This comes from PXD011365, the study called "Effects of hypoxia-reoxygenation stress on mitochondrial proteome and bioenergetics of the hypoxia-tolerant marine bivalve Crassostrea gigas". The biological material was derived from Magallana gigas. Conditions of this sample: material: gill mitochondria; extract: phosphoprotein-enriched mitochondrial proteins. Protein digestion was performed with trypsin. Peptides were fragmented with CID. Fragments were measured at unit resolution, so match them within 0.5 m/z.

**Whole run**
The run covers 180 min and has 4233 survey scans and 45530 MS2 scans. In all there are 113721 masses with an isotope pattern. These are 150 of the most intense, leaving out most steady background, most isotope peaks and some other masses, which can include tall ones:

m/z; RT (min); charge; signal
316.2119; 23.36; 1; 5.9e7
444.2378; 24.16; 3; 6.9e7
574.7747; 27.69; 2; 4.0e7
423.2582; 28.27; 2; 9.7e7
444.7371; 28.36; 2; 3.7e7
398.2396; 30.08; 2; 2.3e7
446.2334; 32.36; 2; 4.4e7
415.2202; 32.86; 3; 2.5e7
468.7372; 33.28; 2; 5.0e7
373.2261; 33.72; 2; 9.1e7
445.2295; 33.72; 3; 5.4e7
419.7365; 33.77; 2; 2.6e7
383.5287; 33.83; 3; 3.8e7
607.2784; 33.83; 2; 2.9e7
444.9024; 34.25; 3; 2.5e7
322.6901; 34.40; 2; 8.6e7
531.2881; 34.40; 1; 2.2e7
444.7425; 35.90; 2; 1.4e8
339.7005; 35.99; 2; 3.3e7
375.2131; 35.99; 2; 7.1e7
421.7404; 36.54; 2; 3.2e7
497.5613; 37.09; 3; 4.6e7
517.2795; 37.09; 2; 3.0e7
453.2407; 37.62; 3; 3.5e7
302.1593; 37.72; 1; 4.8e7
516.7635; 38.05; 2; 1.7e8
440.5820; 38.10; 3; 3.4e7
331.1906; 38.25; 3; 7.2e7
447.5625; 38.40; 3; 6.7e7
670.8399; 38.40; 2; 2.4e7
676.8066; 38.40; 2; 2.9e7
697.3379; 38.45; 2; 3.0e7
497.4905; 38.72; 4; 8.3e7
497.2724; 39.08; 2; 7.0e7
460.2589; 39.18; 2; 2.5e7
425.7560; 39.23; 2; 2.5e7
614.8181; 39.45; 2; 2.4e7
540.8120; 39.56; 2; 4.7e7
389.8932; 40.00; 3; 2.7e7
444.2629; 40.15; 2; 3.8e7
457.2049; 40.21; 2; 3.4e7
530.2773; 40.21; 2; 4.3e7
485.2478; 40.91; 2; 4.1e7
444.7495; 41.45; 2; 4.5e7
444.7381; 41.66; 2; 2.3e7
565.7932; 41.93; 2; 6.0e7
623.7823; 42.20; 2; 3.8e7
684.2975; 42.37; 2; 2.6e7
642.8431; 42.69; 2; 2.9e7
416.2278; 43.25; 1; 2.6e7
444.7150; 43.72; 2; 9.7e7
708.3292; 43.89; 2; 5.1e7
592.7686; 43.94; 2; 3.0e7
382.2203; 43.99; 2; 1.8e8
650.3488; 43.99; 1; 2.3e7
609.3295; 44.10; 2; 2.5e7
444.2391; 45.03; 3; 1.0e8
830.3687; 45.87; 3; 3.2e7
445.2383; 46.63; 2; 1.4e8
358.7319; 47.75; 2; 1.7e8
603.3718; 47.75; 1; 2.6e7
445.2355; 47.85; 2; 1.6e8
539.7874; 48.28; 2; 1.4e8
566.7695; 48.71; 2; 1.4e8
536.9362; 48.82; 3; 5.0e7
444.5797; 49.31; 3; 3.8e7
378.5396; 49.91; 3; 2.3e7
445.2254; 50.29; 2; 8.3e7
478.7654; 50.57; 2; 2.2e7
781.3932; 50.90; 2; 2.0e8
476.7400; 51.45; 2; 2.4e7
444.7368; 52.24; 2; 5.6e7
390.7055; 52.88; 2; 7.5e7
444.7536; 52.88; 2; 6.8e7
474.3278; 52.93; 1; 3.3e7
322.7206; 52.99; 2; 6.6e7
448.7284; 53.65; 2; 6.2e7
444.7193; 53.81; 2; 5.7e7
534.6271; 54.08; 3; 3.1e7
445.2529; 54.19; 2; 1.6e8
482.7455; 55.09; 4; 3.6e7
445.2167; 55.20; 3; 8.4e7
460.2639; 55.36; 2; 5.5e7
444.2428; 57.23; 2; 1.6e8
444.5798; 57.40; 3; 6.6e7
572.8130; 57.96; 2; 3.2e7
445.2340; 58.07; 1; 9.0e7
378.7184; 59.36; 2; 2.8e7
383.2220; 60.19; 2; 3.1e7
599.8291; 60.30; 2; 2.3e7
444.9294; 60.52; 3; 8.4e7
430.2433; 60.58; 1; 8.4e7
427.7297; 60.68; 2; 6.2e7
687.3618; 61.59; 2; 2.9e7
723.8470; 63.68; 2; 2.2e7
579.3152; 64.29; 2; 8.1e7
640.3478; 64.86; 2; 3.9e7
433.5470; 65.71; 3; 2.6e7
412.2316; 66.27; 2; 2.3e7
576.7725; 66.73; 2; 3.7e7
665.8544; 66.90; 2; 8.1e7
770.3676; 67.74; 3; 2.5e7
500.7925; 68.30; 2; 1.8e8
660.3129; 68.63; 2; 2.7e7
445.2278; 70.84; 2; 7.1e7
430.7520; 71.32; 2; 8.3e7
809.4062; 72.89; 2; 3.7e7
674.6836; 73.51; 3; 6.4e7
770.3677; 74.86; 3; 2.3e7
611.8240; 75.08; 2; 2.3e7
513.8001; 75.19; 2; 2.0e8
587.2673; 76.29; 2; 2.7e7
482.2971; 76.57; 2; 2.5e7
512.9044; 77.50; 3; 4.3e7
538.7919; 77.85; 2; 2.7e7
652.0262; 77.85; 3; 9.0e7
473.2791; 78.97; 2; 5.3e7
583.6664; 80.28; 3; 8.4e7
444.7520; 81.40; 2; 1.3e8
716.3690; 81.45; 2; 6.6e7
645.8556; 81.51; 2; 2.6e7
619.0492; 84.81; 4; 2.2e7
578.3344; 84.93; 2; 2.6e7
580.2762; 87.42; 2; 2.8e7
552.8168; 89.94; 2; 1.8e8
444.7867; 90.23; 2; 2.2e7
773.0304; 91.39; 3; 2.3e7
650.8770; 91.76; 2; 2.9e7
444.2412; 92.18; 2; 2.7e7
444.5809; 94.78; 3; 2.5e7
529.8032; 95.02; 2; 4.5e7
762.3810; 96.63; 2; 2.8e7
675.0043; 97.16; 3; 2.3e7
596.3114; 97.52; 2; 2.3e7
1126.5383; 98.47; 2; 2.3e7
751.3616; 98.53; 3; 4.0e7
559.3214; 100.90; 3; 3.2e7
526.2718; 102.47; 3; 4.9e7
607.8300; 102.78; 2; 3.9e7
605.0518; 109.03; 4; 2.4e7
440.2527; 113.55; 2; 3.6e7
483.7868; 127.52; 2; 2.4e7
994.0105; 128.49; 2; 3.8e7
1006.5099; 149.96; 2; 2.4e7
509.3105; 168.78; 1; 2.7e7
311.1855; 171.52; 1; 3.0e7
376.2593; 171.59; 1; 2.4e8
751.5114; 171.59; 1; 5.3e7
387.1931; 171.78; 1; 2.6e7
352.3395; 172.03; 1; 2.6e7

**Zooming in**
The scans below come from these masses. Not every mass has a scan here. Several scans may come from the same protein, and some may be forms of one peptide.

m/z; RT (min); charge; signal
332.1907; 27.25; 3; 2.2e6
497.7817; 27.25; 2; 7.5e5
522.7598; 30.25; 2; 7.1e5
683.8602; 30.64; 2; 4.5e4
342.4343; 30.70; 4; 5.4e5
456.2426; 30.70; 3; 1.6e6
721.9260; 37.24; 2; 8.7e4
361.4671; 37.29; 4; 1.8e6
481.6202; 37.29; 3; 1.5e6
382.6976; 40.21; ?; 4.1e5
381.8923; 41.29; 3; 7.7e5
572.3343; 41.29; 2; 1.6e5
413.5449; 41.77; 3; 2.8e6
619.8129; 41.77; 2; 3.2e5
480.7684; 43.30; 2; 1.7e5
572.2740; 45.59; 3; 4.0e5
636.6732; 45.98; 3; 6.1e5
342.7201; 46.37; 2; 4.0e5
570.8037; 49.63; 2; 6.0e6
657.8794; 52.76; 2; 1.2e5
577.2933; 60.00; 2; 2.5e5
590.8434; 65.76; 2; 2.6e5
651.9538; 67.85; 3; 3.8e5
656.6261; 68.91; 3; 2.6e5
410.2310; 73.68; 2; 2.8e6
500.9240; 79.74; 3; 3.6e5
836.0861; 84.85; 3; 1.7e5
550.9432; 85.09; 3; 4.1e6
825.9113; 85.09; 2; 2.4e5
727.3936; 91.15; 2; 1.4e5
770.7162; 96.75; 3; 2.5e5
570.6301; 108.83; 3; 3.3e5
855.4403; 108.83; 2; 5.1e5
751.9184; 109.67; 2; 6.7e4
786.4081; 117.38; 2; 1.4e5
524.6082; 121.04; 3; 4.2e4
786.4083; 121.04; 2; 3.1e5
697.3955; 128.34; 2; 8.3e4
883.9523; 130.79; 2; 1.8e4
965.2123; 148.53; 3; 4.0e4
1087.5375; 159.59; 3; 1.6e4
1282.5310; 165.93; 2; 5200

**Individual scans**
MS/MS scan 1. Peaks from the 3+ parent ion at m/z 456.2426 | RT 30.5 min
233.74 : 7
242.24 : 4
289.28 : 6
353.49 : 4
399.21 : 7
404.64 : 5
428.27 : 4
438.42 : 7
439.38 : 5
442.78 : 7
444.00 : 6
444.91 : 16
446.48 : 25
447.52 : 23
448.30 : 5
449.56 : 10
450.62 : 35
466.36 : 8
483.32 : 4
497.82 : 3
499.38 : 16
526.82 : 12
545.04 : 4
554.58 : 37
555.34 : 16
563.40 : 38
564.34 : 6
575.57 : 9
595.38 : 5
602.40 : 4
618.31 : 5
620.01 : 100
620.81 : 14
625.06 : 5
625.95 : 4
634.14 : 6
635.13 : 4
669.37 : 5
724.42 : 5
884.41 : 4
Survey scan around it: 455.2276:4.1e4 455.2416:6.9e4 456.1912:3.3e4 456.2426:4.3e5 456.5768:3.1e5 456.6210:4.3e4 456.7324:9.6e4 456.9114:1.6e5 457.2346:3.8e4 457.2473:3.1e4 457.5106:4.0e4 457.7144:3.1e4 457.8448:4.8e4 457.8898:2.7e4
Candidates: {"KLQLC[Carbamidomethyl]EEYKR": "99%"}
Matched peaks: 620.01: y(9)^2, 563.40: y(8)^2, 450.62: prec-18^3, 499.38: y(7)^2, 466.36: y(3), 595.38: y(4), 724.42: y(5), 884.41: y(6), 483.32: b(4)

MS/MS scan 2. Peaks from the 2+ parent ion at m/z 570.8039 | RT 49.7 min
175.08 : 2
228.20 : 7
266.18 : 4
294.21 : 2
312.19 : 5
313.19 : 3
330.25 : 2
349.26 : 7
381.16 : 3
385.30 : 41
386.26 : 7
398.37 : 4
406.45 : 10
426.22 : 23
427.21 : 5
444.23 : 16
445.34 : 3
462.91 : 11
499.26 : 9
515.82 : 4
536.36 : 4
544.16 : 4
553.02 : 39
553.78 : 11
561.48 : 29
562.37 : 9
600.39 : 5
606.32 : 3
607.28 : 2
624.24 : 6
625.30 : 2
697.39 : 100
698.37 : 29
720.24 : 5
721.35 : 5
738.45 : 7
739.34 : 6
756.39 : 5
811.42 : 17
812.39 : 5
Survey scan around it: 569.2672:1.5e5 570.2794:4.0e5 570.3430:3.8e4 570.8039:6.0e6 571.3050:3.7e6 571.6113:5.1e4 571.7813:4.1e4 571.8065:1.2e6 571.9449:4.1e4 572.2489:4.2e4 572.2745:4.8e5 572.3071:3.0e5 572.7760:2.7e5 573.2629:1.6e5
Candidates: {"ESLNPTNPIR": "99%"}
Matched peaks: 697.39: y(6), 385.30: y(3), 698.37: y(6) M+1, 426.22: b(4)-18, 811.42: y(7), 444.23: b(4), 462.91: y(8)^2, 406.45: y(7)^2, 499.26: y(4), 349.26: y(6)^2, 738.45: b(7)-18, 386.26: y(3) M+1, 624.24: b(6)-18, 312.19: b(3)-18, 756.39: b(7), 812.39: y(7) M+1, 600.39: y(5), 445.34: b(4) M+1, 330.25: b(3), 175.08: y(1)

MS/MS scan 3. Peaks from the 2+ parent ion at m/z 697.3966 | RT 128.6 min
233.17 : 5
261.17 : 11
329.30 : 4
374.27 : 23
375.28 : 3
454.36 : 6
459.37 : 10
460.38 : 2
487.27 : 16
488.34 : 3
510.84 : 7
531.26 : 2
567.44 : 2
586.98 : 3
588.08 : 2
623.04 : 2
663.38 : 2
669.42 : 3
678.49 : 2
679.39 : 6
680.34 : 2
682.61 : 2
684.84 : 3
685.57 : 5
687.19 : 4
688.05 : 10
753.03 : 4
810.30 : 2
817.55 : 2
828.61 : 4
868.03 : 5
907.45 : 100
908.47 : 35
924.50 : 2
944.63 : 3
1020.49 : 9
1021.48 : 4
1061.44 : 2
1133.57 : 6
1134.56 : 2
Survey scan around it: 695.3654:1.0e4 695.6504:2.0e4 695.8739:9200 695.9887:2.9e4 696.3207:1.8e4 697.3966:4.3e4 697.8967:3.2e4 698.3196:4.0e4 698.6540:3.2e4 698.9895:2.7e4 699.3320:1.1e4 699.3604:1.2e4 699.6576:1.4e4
Candidates: {"FLIIPFGSSSIGR": "90%"}
Matched peaks: 907.45: y(9), 908.47: y(9) M+1, 374.27: b(3), 487.27: b(4), 261.17: b(2), 459.37: a(4), 688.05: prec-18^2, 1020.49: y(10), 510.84: y(10)^2, 1133.57: y(11), 454.36: y(9)^2, 233.17: a(2), 1021.48: y(10) M+1, 944.63: b(9)-18, 488.34: b(4) M+1, 375.28: b(3) M+1, 1134.56: y(11) M+1, 663.38: y(7), 810.30: y(8)

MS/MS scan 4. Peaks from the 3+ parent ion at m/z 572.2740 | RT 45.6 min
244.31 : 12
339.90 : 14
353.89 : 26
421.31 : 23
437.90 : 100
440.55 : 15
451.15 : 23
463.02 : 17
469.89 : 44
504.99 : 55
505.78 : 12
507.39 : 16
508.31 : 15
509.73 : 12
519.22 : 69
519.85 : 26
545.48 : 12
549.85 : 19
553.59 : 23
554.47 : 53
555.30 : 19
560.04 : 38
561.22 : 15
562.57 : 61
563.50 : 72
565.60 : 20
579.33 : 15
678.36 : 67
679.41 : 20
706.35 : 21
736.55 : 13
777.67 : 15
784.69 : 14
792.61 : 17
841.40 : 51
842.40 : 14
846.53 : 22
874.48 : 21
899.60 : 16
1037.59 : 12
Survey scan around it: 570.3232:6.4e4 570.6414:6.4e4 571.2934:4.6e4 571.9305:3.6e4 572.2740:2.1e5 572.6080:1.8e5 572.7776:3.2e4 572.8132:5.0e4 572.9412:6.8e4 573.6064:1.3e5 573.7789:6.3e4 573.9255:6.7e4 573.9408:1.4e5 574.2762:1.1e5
Candidates: {"VLHMAC[Carbamidomethyl]EPVVQSGC[Carbamidomethyl]K": "90%"}
Matched peaks: 437.90: y(8)^2, 519.22: b(9)^2, 678.36: y(6), 841.40: b(7), 469.89: b(8)^2, 560.04: b(10)-18^2, 421.31: b(7)^2, 451.15: y(4), 874.48: y(8), 679.41: y(6) M+1, 579.33: y(5), 339.90: y(6)^2, 842.40: b(7) M+1, 784.69: b(14)^2, 1037.59: b(9)

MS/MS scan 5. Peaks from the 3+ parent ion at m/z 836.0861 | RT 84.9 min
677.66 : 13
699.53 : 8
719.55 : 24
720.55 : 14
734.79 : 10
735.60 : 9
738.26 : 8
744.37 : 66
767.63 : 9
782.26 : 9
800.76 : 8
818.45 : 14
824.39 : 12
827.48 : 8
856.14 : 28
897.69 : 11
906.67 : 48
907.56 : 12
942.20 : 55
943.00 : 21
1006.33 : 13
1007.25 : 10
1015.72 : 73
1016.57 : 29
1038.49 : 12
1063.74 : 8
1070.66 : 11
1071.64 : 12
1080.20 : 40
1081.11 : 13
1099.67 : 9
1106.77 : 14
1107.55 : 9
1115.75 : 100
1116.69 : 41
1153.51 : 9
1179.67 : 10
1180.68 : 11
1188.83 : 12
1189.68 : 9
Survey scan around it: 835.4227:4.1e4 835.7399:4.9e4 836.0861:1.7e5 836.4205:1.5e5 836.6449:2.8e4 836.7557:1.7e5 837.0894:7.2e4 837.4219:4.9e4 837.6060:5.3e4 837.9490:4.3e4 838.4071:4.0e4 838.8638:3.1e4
Candidates: {"YLAEFATGTDRKDAAESSLVAYK": "99%"}
Matched peaks: 1115.75: y(21)^2, 1015.72: y(19)^2, 744.37: y(21)^3, 942.20: y(18)^2, 906.67: y(17)^2, 1080.20: y(20)^2, 856.14: y(16)^2, 719.55: y(13)^2, 677.66: b(12)^2 or y(19)^3, 1038.49: y(10), 1180.68: b(22)^2, 734.79: b(13)^2, 1153.51: y(11), 767.63: y(7), 1063.74: b(20)^2, 738.26: y(21)-18^3, 827.48: y(15)^2

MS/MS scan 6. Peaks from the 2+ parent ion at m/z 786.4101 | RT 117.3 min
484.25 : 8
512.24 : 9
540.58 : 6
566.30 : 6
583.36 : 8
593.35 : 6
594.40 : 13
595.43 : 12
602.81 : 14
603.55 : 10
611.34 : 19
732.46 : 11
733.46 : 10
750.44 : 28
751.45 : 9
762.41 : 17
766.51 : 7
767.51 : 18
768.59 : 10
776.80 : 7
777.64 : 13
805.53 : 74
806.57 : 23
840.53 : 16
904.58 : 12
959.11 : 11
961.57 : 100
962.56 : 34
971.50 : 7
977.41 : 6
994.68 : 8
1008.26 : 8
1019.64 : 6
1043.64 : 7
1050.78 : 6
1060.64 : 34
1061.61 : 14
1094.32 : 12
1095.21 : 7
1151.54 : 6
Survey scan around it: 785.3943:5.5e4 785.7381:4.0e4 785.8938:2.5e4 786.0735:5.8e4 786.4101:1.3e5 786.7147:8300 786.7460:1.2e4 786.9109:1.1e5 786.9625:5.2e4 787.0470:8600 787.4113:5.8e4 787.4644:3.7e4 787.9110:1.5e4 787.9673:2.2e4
Candidates: {"YSNFVGVPIYLN[Deamidated]GK": "85%"}
Matched peaks: 961.57: y(9), 805.53: y(7), 962.56: y(9) M+1, 1060.64: y(10), 750.44: b(7)-17, 806.57: y(7) M+1, 611.34: b(5), 767.51: b(7), 1061.61: y(10) M+1, 594.40: b(5)-17, 777.64: prec-18^2, 904.58: y(8), 768.59: b(7) M+1, 751.45: b(7)-17 M+1, 512.24: b(4), 583.36: a(5), 484.25: a(4), 1043.64: y(10)-17, 593.35: b(5)-18

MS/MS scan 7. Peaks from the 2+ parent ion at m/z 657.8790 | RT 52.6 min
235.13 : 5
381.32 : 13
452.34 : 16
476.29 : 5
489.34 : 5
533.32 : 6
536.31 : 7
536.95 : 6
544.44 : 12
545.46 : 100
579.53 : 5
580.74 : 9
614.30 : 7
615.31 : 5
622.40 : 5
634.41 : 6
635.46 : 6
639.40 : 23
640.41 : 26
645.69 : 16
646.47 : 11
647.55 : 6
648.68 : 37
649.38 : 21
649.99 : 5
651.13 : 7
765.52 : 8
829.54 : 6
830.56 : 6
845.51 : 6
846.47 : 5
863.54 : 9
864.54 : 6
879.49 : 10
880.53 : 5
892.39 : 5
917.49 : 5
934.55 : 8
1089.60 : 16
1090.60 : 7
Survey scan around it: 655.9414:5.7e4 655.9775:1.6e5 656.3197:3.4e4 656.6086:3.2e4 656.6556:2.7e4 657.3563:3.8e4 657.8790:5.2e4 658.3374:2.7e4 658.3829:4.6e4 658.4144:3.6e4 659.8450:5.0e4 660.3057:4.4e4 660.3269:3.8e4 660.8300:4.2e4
Candidates: {"GPAPLNLTVAPHK": "99%"}
Matched peaks: 545.46: y(10)^2, 648.68: prec-18^2, 1089.60: y(10), 452.34: y(4), 381.32: y(3), 879.49: y(8), 580.74: y(11)^2, 863.54: b(9), 765.52: y(7), 934.55: b(10), 1090.60: y(10) M+1, 536.31: y(10)-18^2, 845.51: b(9)-18, 634.41: y(6)-18, 864.54: b(9) M+1, 917.49: b(10)-17, 880.53: y(8) M+1

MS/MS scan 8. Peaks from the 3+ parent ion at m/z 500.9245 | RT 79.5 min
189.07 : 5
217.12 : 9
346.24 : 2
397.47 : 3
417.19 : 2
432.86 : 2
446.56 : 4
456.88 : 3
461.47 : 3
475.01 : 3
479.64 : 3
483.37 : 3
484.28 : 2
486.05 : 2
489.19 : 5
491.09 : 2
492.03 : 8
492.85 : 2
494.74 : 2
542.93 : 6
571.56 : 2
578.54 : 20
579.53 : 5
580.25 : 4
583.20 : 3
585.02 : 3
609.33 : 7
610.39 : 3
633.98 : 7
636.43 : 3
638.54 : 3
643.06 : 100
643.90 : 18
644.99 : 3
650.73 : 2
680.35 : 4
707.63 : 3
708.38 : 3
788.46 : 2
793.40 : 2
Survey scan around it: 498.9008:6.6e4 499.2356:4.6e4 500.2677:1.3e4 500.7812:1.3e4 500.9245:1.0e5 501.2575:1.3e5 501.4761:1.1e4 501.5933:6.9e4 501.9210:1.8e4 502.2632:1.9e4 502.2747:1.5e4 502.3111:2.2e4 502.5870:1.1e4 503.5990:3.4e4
Candidates: {"SEEAYKLAYDIAK": "99%"}
Matched peaks: 643.06: y(11)^2, 578.54: y(10)^2, 217.12: b(2), 609.33: y(5), 542.93: y(9)^2, 189.07: a(2), 680.35: y(6), 580.25: b(5), 397.47: y(7)^2, 610.39: y(5) M+1, 461.47: y(8)^2, 708.38: b(6), 707.63: y(12)^2, 793.40: y(7), 417.19: b(4), 346.24: b(3)

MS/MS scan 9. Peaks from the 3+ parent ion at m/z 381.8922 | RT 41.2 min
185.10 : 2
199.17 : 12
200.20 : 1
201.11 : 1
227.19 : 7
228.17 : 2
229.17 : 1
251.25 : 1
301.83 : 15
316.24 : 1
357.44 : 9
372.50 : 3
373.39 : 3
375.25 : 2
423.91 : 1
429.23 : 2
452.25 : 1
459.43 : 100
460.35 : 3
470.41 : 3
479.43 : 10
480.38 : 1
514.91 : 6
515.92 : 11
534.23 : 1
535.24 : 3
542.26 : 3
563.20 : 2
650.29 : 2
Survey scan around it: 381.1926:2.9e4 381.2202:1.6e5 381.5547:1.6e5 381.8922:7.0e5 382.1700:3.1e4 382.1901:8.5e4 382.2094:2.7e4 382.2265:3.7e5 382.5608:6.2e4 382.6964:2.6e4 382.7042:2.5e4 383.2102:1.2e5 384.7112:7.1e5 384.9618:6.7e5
Candidates: {"LIAEDVKVEK": "99%"}
Matched peaks: 459.43: y(8)^2, 301.83: y(5)^2, 199.17: a(2), 515.92: y(9)^2, 227.19: b(2), 542.26: b(5)

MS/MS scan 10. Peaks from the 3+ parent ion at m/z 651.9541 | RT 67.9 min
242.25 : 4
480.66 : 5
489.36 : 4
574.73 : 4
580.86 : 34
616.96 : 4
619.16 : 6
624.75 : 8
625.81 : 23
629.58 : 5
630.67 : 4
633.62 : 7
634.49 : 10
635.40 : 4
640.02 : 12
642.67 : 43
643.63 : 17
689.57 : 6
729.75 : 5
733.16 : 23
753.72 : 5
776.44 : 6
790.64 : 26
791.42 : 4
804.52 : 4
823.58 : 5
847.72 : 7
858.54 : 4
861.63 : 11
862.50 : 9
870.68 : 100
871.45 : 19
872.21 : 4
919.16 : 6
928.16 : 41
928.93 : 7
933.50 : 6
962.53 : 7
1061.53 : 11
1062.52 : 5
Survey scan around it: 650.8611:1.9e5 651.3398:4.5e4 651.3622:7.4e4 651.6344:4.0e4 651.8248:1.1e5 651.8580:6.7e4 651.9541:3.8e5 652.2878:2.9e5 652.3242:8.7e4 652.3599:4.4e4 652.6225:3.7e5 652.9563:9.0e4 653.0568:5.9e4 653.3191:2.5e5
Candidates: {"VDC[Carbamidomethyl]DSESDIASQYHISK": "99%"}
Matched peaks: 870.68: y(15)^2, 928.16: y(16)^2, 580.86: y(15)^3, 790.64: y(14)^2, 733.16: y(13)^2, 624.75: y(11)^2, 933.50: y(8), 619.16: y(16)^3, 689.57: y(12)^2, 804.52: b(14)^2

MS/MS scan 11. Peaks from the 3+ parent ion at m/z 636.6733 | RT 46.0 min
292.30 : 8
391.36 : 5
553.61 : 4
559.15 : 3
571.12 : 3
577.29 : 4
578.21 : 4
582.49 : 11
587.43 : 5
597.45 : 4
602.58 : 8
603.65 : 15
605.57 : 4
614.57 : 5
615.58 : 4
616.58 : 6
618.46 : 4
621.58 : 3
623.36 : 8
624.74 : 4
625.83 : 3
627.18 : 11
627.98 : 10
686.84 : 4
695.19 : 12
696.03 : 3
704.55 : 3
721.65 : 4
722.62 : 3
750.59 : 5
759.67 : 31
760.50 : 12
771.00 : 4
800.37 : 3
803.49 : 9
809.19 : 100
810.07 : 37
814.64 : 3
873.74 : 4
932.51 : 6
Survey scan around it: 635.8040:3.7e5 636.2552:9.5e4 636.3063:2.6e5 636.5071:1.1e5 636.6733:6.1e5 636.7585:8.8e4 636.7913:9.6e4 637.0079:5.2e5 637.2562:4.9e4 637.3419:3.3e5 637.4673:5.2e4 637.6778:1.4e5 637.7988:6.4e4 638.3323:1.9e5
Candidates: {"YKVEIASGKESEANLAAK": "99%"}
Matched peaks: 809.19: y(16)^2, 759.67: y(15)^2, 695.19: y(14)^2, 803.49: y(8), 292.30: b(2), 932.51: y(9), 391.36: b(3), 587.43: y(6), 553.61: b(10)^2, 704.55: b(6)

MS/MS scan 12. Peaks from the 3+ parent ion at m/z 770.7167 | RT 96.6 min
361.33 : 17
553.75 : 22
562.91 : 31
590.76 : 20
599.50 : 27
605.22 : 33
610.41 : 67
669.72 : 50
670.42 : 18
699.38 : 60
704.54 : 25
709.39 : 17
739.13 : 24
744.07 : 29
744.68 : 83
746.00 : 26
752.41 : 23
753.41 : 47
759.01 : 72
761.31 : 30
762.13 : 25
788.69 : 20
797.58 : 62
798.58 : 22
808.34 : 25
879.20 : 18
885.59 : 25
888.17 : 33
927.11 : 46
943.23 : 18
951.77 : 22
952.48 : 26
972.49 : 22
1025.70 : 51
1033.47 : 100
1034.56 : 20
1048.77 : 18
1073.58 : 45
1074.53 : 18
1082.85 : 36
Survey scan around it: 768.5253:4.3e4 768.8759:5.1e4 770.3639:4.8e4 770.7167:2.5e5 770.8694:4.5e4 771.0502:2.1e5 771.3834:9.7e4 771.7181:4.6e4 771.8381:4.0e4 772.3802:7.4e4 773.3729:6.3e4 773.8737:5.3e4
Candidates: {"HSDQQIVSQTITSSVYQFNK": "99%"}
Matched peaks: 610.41: b(11)-18^2, 797.58: b(15)-18^2, 699.38: y(5), 1025.70: b(18)^2, 669.72: b(12)^2, 1073.58: y(9), 1082.85: b(19)^2, 888.17: b(16)^2, 562.91: b(10)^2, 808.34: b(7), 704.54: b(13)-18^2, 885.59: y(7), 972.49: y(8), 943.23: b(17)-18^2, 879.20: b(16)-18^2, 1074.53: y(9) M+1, 709.39: b(6)

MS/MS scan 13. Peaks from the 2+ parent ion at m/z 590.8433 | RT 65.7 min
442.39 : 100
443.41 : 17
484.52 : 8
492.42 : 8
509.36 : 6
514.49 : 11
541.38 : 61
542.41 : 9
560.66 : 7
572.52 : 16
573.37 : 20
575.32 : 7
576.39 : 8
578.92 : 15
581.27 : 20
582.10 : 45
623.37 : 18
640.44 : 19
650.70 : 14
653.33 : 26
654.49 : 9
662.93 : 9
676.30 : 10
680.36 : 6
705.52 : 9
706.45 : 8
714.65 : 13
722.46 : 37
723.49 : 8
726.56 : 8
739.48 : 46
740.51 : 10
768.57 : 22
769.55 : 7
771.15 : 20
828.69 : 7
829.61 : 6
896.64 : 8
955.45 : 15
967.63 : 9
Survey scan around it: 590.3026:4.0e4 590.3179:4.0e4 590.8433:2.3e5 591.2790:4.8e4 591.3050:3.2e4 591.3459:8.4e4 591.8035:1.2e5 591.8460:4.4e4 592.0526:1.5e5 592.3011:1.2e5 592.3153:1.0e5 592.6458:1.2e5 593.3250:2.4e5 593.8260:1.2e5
Candidates: {"VNAQNIVPGIR": "99%"}
Matched peaks: 442.39: y(4), 541.38: y(5), 739.48: b(7), 582.10: prec-18^2, 722.46: b(7)-17, 768.57: y(7), 640.44: b(6), 623.37: b(6)-17, 443.41: y(4) M+1, 740.51: b(7) M+1, 542.41: y(5) M+1, 654.49: y(6), 967.63: y(9), 723.49: b(7)-17 M+1, 484.52: y(9)^2, 896.64: y(8), 769.55: y(7) M+1, 509.36: b(5)-18

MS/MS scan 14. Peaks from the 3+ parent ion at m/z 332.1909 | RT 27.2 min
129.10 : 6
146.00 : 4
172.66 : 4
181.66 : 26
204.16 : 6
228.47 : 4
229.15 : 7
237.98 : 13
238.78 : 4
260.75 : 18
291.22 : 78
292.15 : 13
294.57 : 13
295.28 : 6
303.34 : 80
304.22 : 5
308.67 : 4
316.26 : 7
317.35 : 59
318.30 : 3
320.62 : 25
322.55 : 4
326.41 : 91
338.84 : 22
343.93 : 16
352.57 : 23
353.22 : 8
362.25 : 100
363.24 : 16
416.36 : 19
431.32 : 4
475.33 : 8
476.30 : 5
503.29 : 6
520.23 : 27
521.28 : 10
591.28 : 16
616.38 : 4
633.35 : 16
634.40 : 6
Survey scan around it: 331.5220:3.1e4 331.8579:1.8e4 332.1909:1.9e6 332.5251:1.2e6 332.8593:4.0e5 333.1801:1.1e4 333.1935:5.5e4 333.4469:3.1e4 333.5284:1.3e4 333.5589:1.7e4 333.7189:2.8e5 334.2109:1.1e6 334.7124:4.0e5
Candidates: {"YKVEIASGK": "99%"}
Matched peaks: 362.25: y(4), 326.41: prec-18^3, 291.22: y(3), 317.35: b(5)^2, 520.23: b(4), 181.66: y(4)^2, 352.57: b(6)^2 or y(7)^2, 416.36: y(8)^2, 260.75: b(4)^2, 343.93: b(6)-18^2 or y(7)-17^2, 633.35: b(5), 237.98: y(5)^2, 521.28: b(4) M+1, 475.33: y(5), 129.10: y(1)-18, 204.16: y(2), 503.29: b(4)-17, 634.40: b(5) M+1, 172.66: y(4)-18^2, 616.38: b(5)-17

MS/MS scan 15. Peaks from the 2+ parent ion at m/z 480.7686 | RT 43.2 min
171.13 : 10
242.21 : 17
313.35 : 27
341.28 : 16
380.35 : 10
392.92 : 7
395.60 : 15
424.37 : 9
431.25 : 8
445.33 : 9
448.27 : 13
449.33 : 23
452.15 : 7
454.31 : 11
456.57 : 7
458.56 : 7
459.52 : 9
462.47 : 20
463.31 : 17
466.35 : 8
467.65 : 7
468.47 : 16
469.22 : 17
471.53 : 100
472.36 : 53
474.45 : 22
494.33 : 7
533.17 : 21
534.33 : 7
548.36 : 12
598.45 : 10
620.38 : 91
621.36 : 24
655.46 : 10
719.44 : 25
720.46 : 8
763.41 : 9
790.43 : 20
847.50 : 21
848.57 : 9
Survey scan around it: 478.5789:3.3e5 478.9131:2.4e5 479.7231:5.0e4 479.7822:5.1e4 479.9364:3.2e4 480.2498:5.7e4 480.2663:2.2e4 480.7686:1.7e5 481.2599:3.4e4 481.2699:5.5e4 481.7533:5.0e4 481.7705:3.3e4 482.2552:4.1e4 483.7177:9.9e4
Candidates: {"IGAVSC[Propionamide]LAR": "70%"}
Matched peaks: 471.53: prec-18^2, 620.38: y(5), 719.44: y(6), 621.36: y(5) M+1, 847.50: y(8), 790.43: y(7), 242.21: b(3), 341.28: b(4) or y(3)-18, 171.13: b(2), 848.57: y(8) M+1, 424.37: y(8)^2, 720.46: y(6) M+1

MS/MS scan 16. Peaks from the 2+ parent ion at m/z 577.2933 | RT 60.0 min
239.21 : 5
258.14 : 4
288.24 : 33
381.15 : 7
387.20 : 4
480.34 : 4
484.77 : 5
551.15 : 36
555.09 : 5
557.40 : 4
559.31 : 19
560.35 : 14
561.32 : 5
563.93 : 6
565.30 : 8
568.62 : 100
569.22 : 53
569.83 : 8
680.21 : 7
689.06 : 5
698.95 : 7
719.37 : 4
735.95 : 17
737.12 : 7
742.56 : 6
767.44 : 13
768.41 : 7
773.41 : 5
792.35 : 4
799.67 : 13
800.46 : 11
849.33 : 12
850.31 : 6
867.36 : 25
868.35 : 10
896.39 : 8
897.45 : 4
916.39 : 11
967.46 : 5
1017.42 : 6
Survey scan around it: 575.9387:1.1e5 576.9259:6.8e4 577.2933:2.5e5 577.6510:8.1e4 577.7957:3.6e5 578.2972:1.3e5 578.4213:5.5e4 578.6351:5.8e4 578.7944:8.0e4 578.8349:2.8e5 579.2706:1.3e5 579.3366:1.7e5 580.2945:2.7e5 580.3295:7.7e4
Candidates: {"DAAESSLVAYK": "90%"}
Matched peaks: 568.62: prec-18^2, 569.22: prec-17^2, 767.44: y(7), 896.39: y(8), 768.41: y(7) M+1, 680.21: y(6), 381.15: y(3), 967.46: y(9), 773.41: b(8), 387.20: b(4), 258.14: b(3), 480.34: y(4), 897.45: y(8) M+1

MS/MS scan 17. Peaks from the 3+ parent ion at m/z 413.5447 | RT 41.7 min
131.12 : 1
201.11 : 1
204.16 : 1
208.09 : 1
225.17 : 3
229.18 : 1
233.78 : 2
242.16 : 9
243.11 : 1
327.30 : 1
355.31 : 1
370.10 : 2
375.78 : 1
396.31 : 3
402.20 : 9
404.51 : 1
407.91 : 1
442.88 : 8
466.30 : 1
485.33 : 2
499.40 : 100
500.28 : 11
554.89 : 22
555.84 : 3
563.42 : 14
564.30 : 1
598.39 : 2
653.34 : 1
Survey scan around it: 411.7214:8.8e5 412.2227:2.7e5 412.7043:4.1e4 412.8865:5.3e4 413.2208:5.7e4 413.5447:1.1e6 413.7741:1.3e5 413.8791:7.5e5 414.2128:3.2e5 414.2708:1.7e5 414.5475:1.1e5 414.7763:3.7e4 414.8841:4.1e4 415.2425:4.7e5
Candidates: {"LQLC[Carbamidomethyl]EEYKR": "99%"}
Matched peaks: 499.40: y(7)^2, 563.42: y(8)^2, 242.16: b(2), 442.88: y(6)^2, 225.17: b(2)-17

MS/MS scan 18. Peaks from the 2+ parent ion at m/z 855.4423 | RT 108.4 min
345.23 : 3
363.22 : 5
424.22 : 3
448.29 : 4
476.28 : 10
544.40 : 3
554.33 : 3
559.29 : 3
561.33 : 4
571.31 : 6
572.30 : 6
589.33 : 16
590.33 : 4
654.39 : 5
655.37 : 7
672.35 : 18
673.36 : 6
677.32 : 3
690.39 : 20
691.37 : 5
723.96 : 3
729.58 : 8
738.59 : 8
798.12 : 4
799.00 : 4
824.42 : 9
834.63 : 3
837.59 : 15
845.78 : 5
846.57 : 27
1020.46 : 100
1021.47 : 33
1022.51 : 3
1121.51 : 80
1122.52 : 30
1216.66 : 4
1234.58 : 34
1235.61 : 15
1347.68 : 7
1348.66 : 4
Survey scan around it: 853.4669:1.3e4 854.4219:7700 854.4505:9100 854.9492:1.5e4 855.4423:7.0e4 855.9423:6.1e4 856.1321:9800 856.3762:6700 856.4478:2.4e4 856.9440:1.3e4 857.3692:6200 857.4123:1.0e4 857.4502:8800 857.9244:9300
Candidates: {"FSQILTPVFEEASNK": "99%"}
Matched peaks: 1020.46: y(9), 1121.51: y(10), 1234.58: y(11), 1021.47: y(9) M+1, 1122.52: y(10) M+1, 846.57: prec-18^2, 690.39: b(6), 672.35: b(6)-18, 589.33: b(5), 1235.61: y(11) M+1, 476.28: b(4), 824.42: y(7), 738.59: y(13)^2, 1347.68: y(12), 571.31: b(5)-18, 363.22: b(3), 691.37: b(6) M+1, 448.29: a(4), 590.33: b(5) M+1, 1216.66: y(11)-18, 1348.66: y(12) M+1, 677.32: y(6), 345.23: b(3)-18

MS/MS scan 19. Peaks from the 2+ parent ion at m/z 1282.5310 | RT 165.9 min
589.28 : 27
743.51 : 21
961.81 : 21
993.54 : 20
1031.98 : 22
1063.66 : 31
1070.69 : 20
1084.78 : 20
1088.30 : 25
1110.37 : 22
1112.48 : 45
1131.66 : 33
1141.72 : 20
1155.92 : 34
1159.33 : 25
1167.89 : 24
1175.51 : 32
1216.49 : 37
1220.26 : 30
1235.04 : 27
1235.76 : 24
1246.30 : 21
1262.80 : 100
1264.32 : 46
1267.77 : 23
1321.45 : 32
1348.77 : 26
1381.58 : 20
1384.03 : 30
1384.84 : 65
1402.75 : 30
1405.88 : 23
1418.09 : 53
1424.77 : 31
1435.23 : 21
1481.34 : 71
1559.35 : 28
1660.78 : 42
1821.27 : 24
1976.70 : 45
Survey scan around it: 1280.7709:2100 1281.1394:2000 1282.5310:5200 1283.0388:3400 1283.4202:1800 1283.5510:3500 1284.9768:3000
Candidates: no confident match

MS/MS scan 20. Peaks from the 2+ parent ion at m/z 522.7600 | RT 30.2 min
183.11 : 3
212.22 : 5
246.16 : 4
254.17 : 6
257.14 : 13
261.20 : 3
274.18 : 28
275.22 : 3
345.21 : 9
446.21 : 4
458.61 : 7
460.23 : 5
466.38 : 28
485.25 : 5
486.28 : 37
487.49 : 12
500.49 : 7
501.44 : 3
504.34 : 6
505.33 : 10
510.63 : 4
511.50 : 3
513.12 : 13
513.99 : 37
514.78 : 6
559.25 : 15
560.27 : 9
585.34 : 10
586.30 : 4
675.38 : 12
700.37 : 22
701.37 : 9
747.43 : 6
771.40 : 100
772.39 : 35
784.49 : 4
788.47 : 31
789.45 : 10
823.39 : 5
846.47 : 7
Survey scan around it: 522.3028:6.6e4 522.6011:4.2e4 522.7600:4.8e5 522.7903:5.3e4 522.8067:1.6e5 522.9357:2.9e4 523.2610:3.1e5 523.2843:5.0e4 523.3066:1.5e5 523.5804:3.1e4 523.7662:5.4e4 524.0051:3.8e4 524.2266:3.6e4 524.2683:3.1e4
Candidates: {"LC[Carbamidomethyl]ADVPAGGGK": "99%"}
Matched peaks: 771.40: y(9), 486.28: y(6), 513.99: prec-18^2, 772.39: y(9) M+1, 274.18: b(2), 466.38: y(10)^2, 700.37: y(8), 559.25: b(5), 257.14: b(2)-17, 585.34: y(7), 345.21: b(3), 701.37: y(8) M+1, 460.23: b(4), 823.39: b(9)-18, 784.49: b(8), 246.16: a(2), 586.30: y(7) M+1, 261.20: y(3)

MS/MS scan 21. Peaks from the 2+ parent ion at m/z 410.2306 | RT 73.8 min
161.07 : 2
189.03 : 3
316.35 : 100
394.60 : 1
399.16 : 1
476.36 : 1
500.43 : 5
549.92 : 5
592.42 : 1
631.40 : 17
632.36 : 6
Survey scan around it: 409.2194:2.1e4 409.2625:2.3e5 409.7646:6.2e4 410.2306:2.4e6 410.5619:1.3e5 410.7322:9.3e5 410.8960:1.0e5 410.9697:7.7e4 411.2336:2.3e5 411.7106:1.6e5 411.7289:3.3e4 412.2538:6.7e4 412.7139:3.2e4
Candidates: {"GMPLFVR": "90%"}
Matched peaks: 316.35: y(5)^2, 631.40: y(5), 632.36: y(5) M+1, 189.03: b(2), 161.07: a(2), 399.16: b(4)

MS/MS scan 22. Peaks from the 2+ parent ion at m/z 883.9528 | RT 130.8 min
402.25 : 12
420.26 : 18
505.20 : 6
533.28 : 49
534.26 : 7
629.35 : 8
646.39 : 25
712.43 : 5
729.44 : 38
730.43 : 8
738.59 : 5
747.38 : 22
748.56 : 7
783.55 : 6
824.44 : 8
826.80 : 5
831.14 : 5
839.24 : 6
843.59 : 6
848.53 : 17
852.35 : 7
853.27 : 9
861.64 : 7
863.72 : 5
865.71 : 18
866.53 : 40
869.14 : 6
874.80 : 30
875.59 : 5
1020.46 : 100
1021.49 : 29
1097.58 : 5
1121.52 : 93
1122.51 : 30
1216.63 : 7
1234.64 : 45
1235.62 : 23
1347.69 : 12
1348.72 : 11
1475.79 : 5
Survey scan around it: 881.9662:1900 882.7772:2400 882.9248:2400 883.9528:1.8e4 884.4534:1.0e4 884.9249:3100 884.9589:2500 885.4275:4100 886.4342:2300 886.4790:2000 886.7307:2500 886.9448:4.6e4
Against scan 18, this peptide measures about 57.02 Da heavier. Recurring here: that scan's y(7), y(9), y(10), y(11), y(12) and y(13)^2. Shifted by that mass: scan 18's b(3) to 420.26, b(4) to 533.28, b(5) to 646.39, b(6) to 747.38.
Candidates: {"[Carbamidomethyl]-FSQILTPVFEEASNK": "70%"}
Matched peaks: 1020.46: y(9), 1121.52: y(10), 533.28: b(4), 1234.64: y(11), 729.44: b(6)-18, 874.80: prec-18^2, 1122.51: y(10) M+1, 1021.49: y(9) M+1, 646.39: b(5), 1235.62: y(11) M+1, 747.38: b(6), 420.26: b(3), 1347.69: y(12), 402.25: y(4)-17 or b(3)-18, 1348.72: b(11), 629.35: b(5)-17, 824.44: y(7), 534.26: b(4) M+1, 1216.63: y(11)-18, 748.56: b(6) M+1, 505.20: a(4), 738.59: y(13)^2, 1475.79: y(13)

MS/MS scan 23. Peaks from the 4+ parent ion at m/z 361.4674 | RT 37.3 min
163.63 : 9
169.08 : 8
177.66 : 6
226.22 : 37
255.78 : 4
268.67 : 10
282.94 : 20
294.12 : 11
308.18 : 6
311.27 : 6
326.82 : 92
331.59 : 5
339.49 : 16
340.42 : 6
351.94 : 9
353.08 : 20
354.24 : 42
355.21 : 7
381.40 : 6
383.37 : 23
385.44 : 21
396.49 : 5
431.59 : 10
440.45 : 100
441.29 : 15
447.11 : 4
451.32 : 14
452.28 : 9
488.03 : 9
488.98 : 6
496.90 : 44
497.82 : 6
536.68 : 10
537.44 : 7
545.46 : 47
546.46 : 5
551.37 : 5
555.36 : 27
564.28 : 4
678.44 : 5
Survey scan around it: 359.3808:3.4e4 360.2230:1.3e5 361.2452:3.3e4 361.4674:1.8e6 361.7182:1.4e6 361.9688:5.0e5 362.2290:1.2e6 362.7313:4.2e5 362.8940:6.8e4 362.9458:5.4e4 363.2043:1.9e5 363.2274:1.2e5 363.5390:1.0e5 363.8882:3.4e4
Candidates: {"KGPAPLNLTVAPHK": "99%"}
Matched peaks: 440.45: y(8)^2, 326.82: y(6)^2, 545.46: y(10)^2, 496.90: y(9)^2, 354.24: b(4), 226.22: b(5)^2, 383.37: y(7)^2, 282.94: b(6)^2, 451.32: b(5), 294.12: y(8)^3, 169.08: b(2)-17, 355.21: b(4) M+1, 177.66: b(4)^2, 381.40: y(3), 678.44: b(7), 551.37: y(5), 396.49: b(8)^2, 564.28: b(6)

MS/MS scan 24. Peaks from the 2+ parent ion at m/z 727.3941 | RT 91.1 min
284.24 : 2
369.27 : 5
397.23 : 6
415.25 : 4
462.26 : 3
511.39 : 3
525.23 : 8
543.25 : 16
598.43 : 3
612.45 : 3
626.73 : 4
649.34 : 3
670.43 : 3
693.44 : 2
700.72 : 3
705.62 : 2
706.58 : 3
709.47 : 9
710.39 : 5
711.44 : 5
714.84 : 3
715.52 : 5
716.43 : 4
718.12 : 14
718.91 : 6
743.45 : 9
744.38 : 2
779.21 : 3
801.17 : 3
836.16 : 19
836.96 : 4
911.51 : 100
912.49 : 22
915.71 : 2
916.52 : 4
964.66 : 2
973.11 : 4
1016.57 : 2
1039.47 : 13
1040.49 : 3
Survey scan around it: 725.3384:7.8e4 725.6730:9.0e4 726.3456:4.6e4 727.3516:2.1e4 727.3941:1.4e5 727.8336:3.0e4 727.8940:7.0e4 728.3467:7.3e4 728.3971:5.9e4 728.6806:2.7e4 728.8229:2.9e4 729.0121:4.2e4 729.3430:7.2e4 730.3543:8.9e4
Candidates: {"ETALQPAPALTWR": "90%"}
Matched peaks: 911.51: y(8), 912.49: y(8) M+1, 543.25: b(5), 718.12: prec-18^2, 1039.47: y(9), 743.45: y(6), 525.23: b(5)-18, 397.23: b(4)-18, 711.44: b(7), 415.25: b(4), 462.26: y(3), 1040.49: y(9) M+1, 693.44: b(7)-18, 744.38: y(6) M+1, 284.24: b(3)-18

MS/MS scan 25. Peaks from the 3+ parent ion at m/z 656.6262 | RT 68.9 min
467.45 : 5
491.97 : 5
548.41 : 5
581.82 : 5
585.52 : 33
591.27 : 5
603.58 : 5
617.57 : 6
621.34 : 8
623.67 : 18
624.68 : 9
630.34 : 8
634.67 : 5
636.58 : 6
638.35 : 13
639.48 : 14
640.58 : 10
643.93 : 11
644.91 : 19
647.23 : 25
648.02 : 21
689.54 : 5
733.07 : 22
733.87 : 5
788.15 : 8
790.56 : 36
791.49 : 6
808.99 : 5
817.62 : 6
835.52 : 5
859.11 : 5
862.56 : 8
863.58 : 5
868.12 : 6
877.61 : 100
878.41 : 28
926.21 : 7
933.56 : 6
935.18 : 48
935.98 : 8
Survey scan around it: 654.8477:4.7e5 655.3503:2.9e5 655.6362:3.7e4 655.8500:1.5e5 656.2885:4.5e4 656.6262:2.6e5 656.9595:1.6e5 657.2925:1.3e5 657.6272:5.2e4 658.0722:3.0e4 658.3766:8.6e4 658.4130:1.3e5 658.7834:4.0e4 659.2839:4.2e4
Against scan 10, this peptide measures about 14.02 Da heavier. Shared peaks include that scan's y(8), y(12)^2, y(13)^2 and y(14)^2. Shifted by that mass, divided by the ion's charge: scan 10's y(15)^2 to 877.61, y(15)^3 to 585.52, y(16)^2 to 935.18, y(16)^3 to 623.67.
Candidates: {"VDC[Propionamide]DSESDIASQYHISK": "90%"}
Matched peaks: 877.61: y(15)^2, 935.18: y(16)^2, 790.56: y(14)^2, 585.52: y(15)^3, 647.23: y(5), 733.07: y(13)^2, 623.67: y(16)^3, 630.34: y(5)-17, 862.56: y(7), 933.56: y(8), 868.12: b(15)^2, 863.58: y(7) M+1, 689.54: y(12)^2, 591.27: b(5)

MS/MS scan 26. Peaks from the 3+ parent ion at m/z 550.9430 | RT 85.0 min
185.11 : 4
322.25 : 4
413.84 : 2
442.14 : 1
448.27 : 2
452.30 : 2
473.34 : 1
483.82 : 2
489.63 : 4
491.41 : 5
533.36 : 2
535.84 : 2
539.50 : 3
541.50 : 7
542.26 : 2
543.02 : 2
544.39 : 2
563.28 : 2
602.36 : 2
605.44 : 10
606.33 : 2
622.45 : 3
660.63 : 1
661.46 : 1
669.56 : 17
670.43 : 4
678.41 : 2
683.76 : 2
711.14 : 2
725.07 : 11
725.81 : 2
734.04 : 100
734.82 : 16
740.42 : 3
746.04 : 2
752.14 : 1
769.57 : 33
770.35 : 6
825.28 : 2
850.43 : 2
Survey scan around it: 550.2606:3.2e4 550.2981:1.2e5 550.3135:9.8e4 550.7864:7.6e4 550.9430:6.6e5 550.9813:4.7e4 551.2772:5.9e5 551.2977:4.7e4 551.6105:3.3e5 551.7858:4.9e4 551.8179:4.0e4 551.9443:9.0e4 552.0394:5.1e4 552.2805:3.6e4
Candidates: {"LAEQVERFDDMVAK": "99%"}
Matched peaks: 734.04: y(12)^2, 769.57: y(13)^2, 669.56: y(11)^2, 725.07: y(12)-18^2, 605.44: y(10)^2, 541.50: b(5), 491.41: y(8)^2, 185.11: b(2), 489.63: y(12)^3, 448.27: y(4), 825.28: y(7), 535.84: b(9)-18^2

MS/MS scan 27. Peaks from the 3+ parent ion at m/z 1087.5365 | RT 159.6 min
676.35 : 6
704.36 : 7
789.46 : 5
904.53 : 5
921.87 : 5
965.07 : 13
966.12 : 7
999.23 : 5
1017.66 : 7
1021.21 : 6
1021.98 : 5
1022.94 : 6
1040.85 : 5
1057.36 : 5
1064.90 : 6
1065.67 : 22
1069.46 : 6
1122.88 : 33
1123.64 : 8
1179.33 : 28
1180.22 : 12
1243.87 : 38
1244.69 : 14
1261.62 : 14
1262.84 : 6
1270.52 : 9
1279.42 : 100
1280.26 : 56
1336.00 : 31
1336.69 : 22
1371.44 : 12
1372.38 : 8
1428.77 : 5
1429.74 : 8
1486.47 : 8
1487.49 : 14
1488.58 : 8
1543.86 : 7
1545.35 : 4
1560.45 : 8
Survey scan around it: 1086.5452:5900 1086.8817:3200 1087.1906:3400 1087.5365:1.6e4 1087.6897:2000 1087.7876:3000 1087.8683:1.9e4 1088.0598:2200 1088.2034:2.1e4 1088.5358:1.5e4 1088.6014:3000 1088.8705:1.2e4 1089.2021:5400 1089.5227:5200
Candidates: {"AAFDDAIAELDSLSEESYKDSTLIM[Oxidation]QLLR": "99%"}
Matched peaks: 1279.42: y(22)^2, 1243.87: y(21)^2, 1122.88: y(19)^2, 1336.00: y(23)^2, 1179.33: y(20)^2, 1487.49: b(27)^2, 965.07: y(16)^2, 1371.44: y(24)^2, 1270.52: y(22)-18^2 or y(22)-17^2, 1486.47: y(26)^2, 1017.66: b(10), 704.36: b(7), 1543.86: b(28)^2, 1064.90: y(18)^2, 676.35: y(5), 1428.77: y(25)^2, 789.46: y(6), 921.87: y(15)^2, 904.53: b(9)

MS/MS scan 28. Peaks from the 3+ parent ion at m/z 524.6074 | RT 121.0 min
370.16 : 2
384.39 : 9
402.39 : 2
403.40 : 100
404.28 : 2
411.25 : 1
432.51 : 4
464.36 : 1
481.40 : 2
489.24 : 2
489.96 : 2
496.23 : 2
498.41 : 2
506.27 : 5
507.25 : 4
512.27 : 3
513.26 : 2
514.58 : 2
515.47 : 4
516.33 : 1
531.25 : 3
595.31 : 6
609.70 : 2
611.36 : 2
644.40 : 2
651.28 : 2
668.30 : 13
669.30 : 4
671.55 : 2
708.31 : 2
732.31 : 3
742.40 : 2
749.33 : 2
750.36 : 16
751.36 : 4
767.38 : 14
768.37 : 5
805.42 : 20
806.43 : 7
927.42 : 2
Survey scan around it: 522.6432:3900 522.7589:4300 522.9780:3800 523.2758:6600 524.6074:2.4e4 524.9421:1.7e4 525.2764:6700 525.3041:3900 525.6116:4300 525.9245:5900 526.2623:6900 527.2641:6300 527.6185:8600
The same neutral mass as scan 6, at another charge, but 4 min later. Recurring here: that scan's b(4), b(5), b(7) and y(7).
Candidates: {"YSNFVGVPIYLN[Deamidated]GK": "90%"}
Matched peaks: 403.40: y(7)^2, 805.42: y(7), 750.36: b(7)-17, 767.38: b(7), 668.30: b(6), 384.39: b(7)^2, 806.43: y(7) M+1, 595.31: y(5), 768.37: b(7) M+1, 751.36: b(7)-17 M+1, 669.30: b(6) M+1, 512.27: b(4), 651.28: b(6)-17, 749.33: b(7)-18, 611.36: b(5), 481.40: y(9)^2, 489.24: b(9)^2

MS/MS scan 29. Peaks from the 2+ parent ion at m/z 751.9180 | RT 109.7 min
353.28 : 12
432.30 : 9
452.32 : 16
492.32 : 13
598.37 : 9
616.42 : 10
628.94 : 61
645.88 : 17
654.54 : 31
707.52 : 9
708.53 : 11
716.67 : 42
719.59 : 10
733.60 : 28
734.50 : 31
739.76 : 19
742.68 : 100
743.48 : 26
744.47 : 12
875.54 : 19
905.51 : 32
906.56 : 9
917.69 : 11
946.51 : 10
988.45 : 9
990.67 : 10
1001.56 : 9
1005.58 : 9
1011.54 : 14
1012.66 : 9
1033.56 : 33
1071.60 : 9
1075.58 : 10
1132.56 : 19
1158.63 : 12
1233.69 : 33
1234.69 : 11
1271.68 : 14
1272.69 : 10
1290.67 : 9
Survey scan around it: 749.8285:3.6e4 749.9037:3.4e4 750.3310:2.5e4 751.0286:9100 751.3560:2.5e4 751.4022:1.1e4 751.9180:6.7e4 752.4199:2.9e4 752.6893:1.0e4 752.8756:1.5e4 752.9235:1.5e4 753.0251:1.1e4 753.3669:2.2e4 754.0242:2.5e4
Candidates: {"VISQSLMNVVGDIK": "85%", "STRPRTTSIAEGVK": "5%"}
The evidence is split between these peptides.
Matched peaks, assuming the first: 742.68: prec-18^2, 875.54: y(8), 645.88: y(12)^2, 1075.58: y(10), 988.45: y(9), 1071.60: b(10), 1290.67: y(12), 432.30: y(4)

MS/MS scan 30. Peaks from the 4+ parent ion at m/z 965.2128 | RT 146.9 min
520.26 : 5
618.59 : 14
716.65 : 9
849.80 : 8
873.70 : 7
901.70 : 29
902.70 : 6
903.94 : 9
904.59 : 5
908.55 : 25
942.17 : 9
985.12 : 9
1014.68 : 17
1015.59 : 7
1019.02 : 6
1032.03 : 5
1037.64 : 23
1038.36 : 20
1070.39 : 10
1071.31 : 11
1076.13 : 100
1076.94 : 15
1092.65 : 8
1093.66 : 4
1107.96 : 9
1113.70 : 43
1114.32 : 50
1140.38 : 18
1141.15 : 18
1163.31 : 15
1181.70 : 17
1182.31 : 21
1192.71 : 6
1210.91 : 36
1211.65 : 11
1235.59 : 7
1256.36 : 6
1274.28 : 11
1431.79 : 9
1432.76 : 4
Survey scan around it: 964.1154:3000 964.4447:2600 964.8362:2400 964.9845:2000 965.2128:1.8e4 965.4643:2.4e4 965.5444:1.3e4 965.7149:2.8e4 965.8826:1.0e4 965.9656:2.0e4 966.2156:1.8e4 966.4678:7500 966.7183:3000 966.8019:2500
Candidates: {"ADFAGRPHFASGDMFTEGGKDIALANYSASWKFHR": "35%"}
Matched peaks: 1181.70: y(9), 618.59: b(6), 1070.39: b(10), 1256.36: y(22)-18^2

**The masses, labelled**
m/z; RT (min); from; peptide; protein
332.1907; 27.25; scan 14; YKVEIASGK; 14-3-3 protein gamma (K1PPQ1)
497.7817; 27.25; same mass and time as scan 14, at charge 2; YKVEIASGK; 14-3-3 protein gamma (K1PPQ1)
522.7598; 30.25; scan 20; LC[Carbamidomethyl]ADVPAGGGK; Golgi apparatus protein 1 (A0A8W8K097)
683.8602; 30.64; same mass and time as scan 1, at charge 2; KLQLC[Carbamidomethyl]EEYKR; 14-3-3 protein gamma (K1PPQ1)
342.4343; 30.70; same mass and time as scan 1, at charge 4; KLQLC[Carbamidomethyl]EEYKR; 14-3-3 protein gamma (K1PPQ1)
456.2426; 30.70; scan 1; KLQLC[Carbamidomethyl]EEYKR; 14-3-3 protein gamma (K1PPQ1)
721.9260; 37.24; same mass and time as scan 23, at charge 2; KGPAPLNLTVAPHK; Cytochrome b-c1 complex subunit Rieske, mitochondrial (C9WSW8)
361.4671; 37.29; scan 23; KGPAPLNLTVAPHK; Cytochrome b-c1 complex subunit Rieske, mitochondrial (C9WSW8)
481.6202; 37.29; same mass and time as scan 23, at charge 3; KGPAPLNLTVAPHK; Cytochrome b-c1 complex subunit Rieske, mitochondrial (C9WSW8)
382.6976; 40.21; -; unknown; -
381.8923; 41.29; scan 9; LIAEDVKVEK; Golgi apparatus protein 1 (A0A8W8K097)
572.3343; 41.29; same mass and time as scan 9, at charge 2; LIAEDVKVEK; Golgi apparatus protein 1 (A0A8W8K097)
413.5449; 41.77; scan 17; LQLC[Carbamidomethyl]EEYKR; 14-3-3 protein gamma (K1PPQ1)
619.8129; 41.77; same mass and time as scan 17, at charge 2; LQLC[Carbamidomethyl]EEYKR; 14-3-3 protein gamma (K1PPQ1)
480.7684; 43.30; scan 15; IGAVSC[Propionamide]LAR (uncertain); Cytochrome b-c1 complex subunit Rieske, mitochondrial (C9WSW8), if the peptide is right
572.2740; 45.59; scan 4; VLHMAC[Carbamidomethyl]EPVVQSGC[Carbamidomethyl]K; Golgi apparatus protein 1 (A0A8W8K097)
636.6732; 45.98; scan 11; YKVEIASGKESEANLAAK; 14-3-3 protein gamma (K1PPQ1)
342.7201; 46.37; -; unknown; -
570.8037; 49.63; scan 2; ESLNPTNPIR; 14-3-3 protein gamma (K1PPQ1)
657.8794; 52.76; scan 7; GPAPLNLTVAPHK; Cytochrome b-c1 complex subunit Rieske, mitochondrial (C9WSW8)
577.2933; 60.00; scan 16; DAAESSLVAYK; 14-3-3 protein epsilon (K1R5F2)
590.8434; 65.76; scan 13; VNAQNIVPGIR; Receptor ligand binding region domain-containing protein (A0A8W8KBL8)
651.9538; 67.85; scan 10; VDC[Carbamidomethyl]DSESDIASQYHISK; Thioredoxin domain-containing protein (A0A8W8KVI2)
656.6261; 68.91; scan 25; VDC[Propionamide]DSESDIASQYHISK; Thioredoxin domain-containing protein (A0A8W8KVI2)
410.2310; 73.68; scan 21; GMPLFVR; Cytochrome b-c1 complex subunit Rieske, mitochondrial (C9WSW8)
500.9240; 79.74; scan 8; SEEAYKLAYDIAK; 14-3-3 protein gamma (K1PPQ1)
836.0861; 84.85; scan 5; YLAEFATGTDRKDAAESSLVAYK; 14-3-3 protein epsilon (K1R5F2)
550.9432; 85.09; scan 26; LAEQVERFDDMVAK; 14-3-3 protein gamma (K1PPQ1)
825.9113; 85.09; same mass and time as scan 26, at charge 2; LAEQVERFDDMVAK; 14-3-3 protein gamma (K1PPQ1)
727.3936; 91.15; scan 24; ETALQPAPALTWR; Lysosomal alpha-glucosidase (K1PC20)
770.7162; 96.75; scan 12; HSDQQIVSQTITSSVYQFNK; Uncharacterized protein (A0A8W8JXA7)
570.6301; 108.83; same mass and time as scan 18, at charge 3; FSQILTPVFEEASNK; Thioredoxin domain-containing protein (A0A8W8KVI2)
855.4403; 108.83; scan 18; FSQILTPVFEEASNK; Thioredoxin domain-containing protein (A0A8W8KVI2)
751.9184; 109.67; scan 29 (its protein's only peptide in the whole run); VISQSLMNVVGDIK; G-protein coupled receptors family 1 profile domain-containing protein (A0A8W8HN10) (rests on one peptide)
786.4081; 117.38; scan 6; YSNFVGVPIYLN[Deamidated]GK; Heat shock protein 75 kDa, mitochondrial (A0A8W8L9I4)
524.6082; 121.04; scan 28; YSNFVGVPIYLN[Deamidated]GK; Heat shock protein 75 kDa, mitochondrial (A0A8W8L9I4)
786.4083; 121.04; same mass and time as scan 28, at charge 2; YSNFVGVPIYLN[Deamidated]GK; Heat shock protein 75 kDa, mitochondrial (A0A8W8L9I4)
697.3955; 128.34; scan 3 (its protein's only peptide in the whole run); FLIIPFGSSSIGR; Phosphofurin acidic cluster sorting protein 2 (A0A8W8IEZ0) (rests on one peptide)
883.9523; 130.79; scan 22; [Carbamidomethyl]-FSQILTPVFEEASNK (uncertain); Thioredoxin domain-containing protein (A0A8W8KVI2), if the peptide is right
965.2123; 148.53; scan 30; ADFAGRPHFASGDMFTEGGKDIALANYSASWKFHR (only a guess); -
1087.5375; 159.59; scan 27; AAFDDAIAELDSLSEESYKDSTLIM[Oxidation]QLLR; 14-3-3 protein epsilon (K1R5F2)
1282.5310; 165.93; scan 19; unknown; -

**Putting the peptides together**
- Scans 1, 2, 8, 11, 14, 17 and 26: 7 peptides of 14-3-3 protein gamma (CGI_10012556, K1PPQ1, Magallana gigas). These scans cover residues 13-26, 79-88 and 133-173 of its 251 residues.
- Scans 4, 9 and 20: 3 peptides of Golgi apparatus protein 1 (A0A8W8K097, Magallana gigas). These scans cover residues 295-305, 333-342 and 483-497 of its 1235 residues.
- Scans 5, 16 and 27: 3 peptides of 14-3-3 protein epsilon (CGI_10024268, K1R5F2, Magallana gigas). These scans cover residues 131-153 and 197-225 of its 256 residues.
- Scans 7, 21 and 23: 3 peptides of Cytochrome b-c1 complex subunit Rieske, mitochondrial (C9WSW8, Magallana gigas). These scans cover residues 159-165 and 240-253 of its 262 residues. Scan 15 may belong here too.
- Scans 10, 18 and 25: 2 peptides of Thioredoxin domain-containing protein (A0A8W8KVI2, Magallana gigas). These scans cover residues 60-74 and 90-106 of its 429 residues. Scan 22 may belong here too.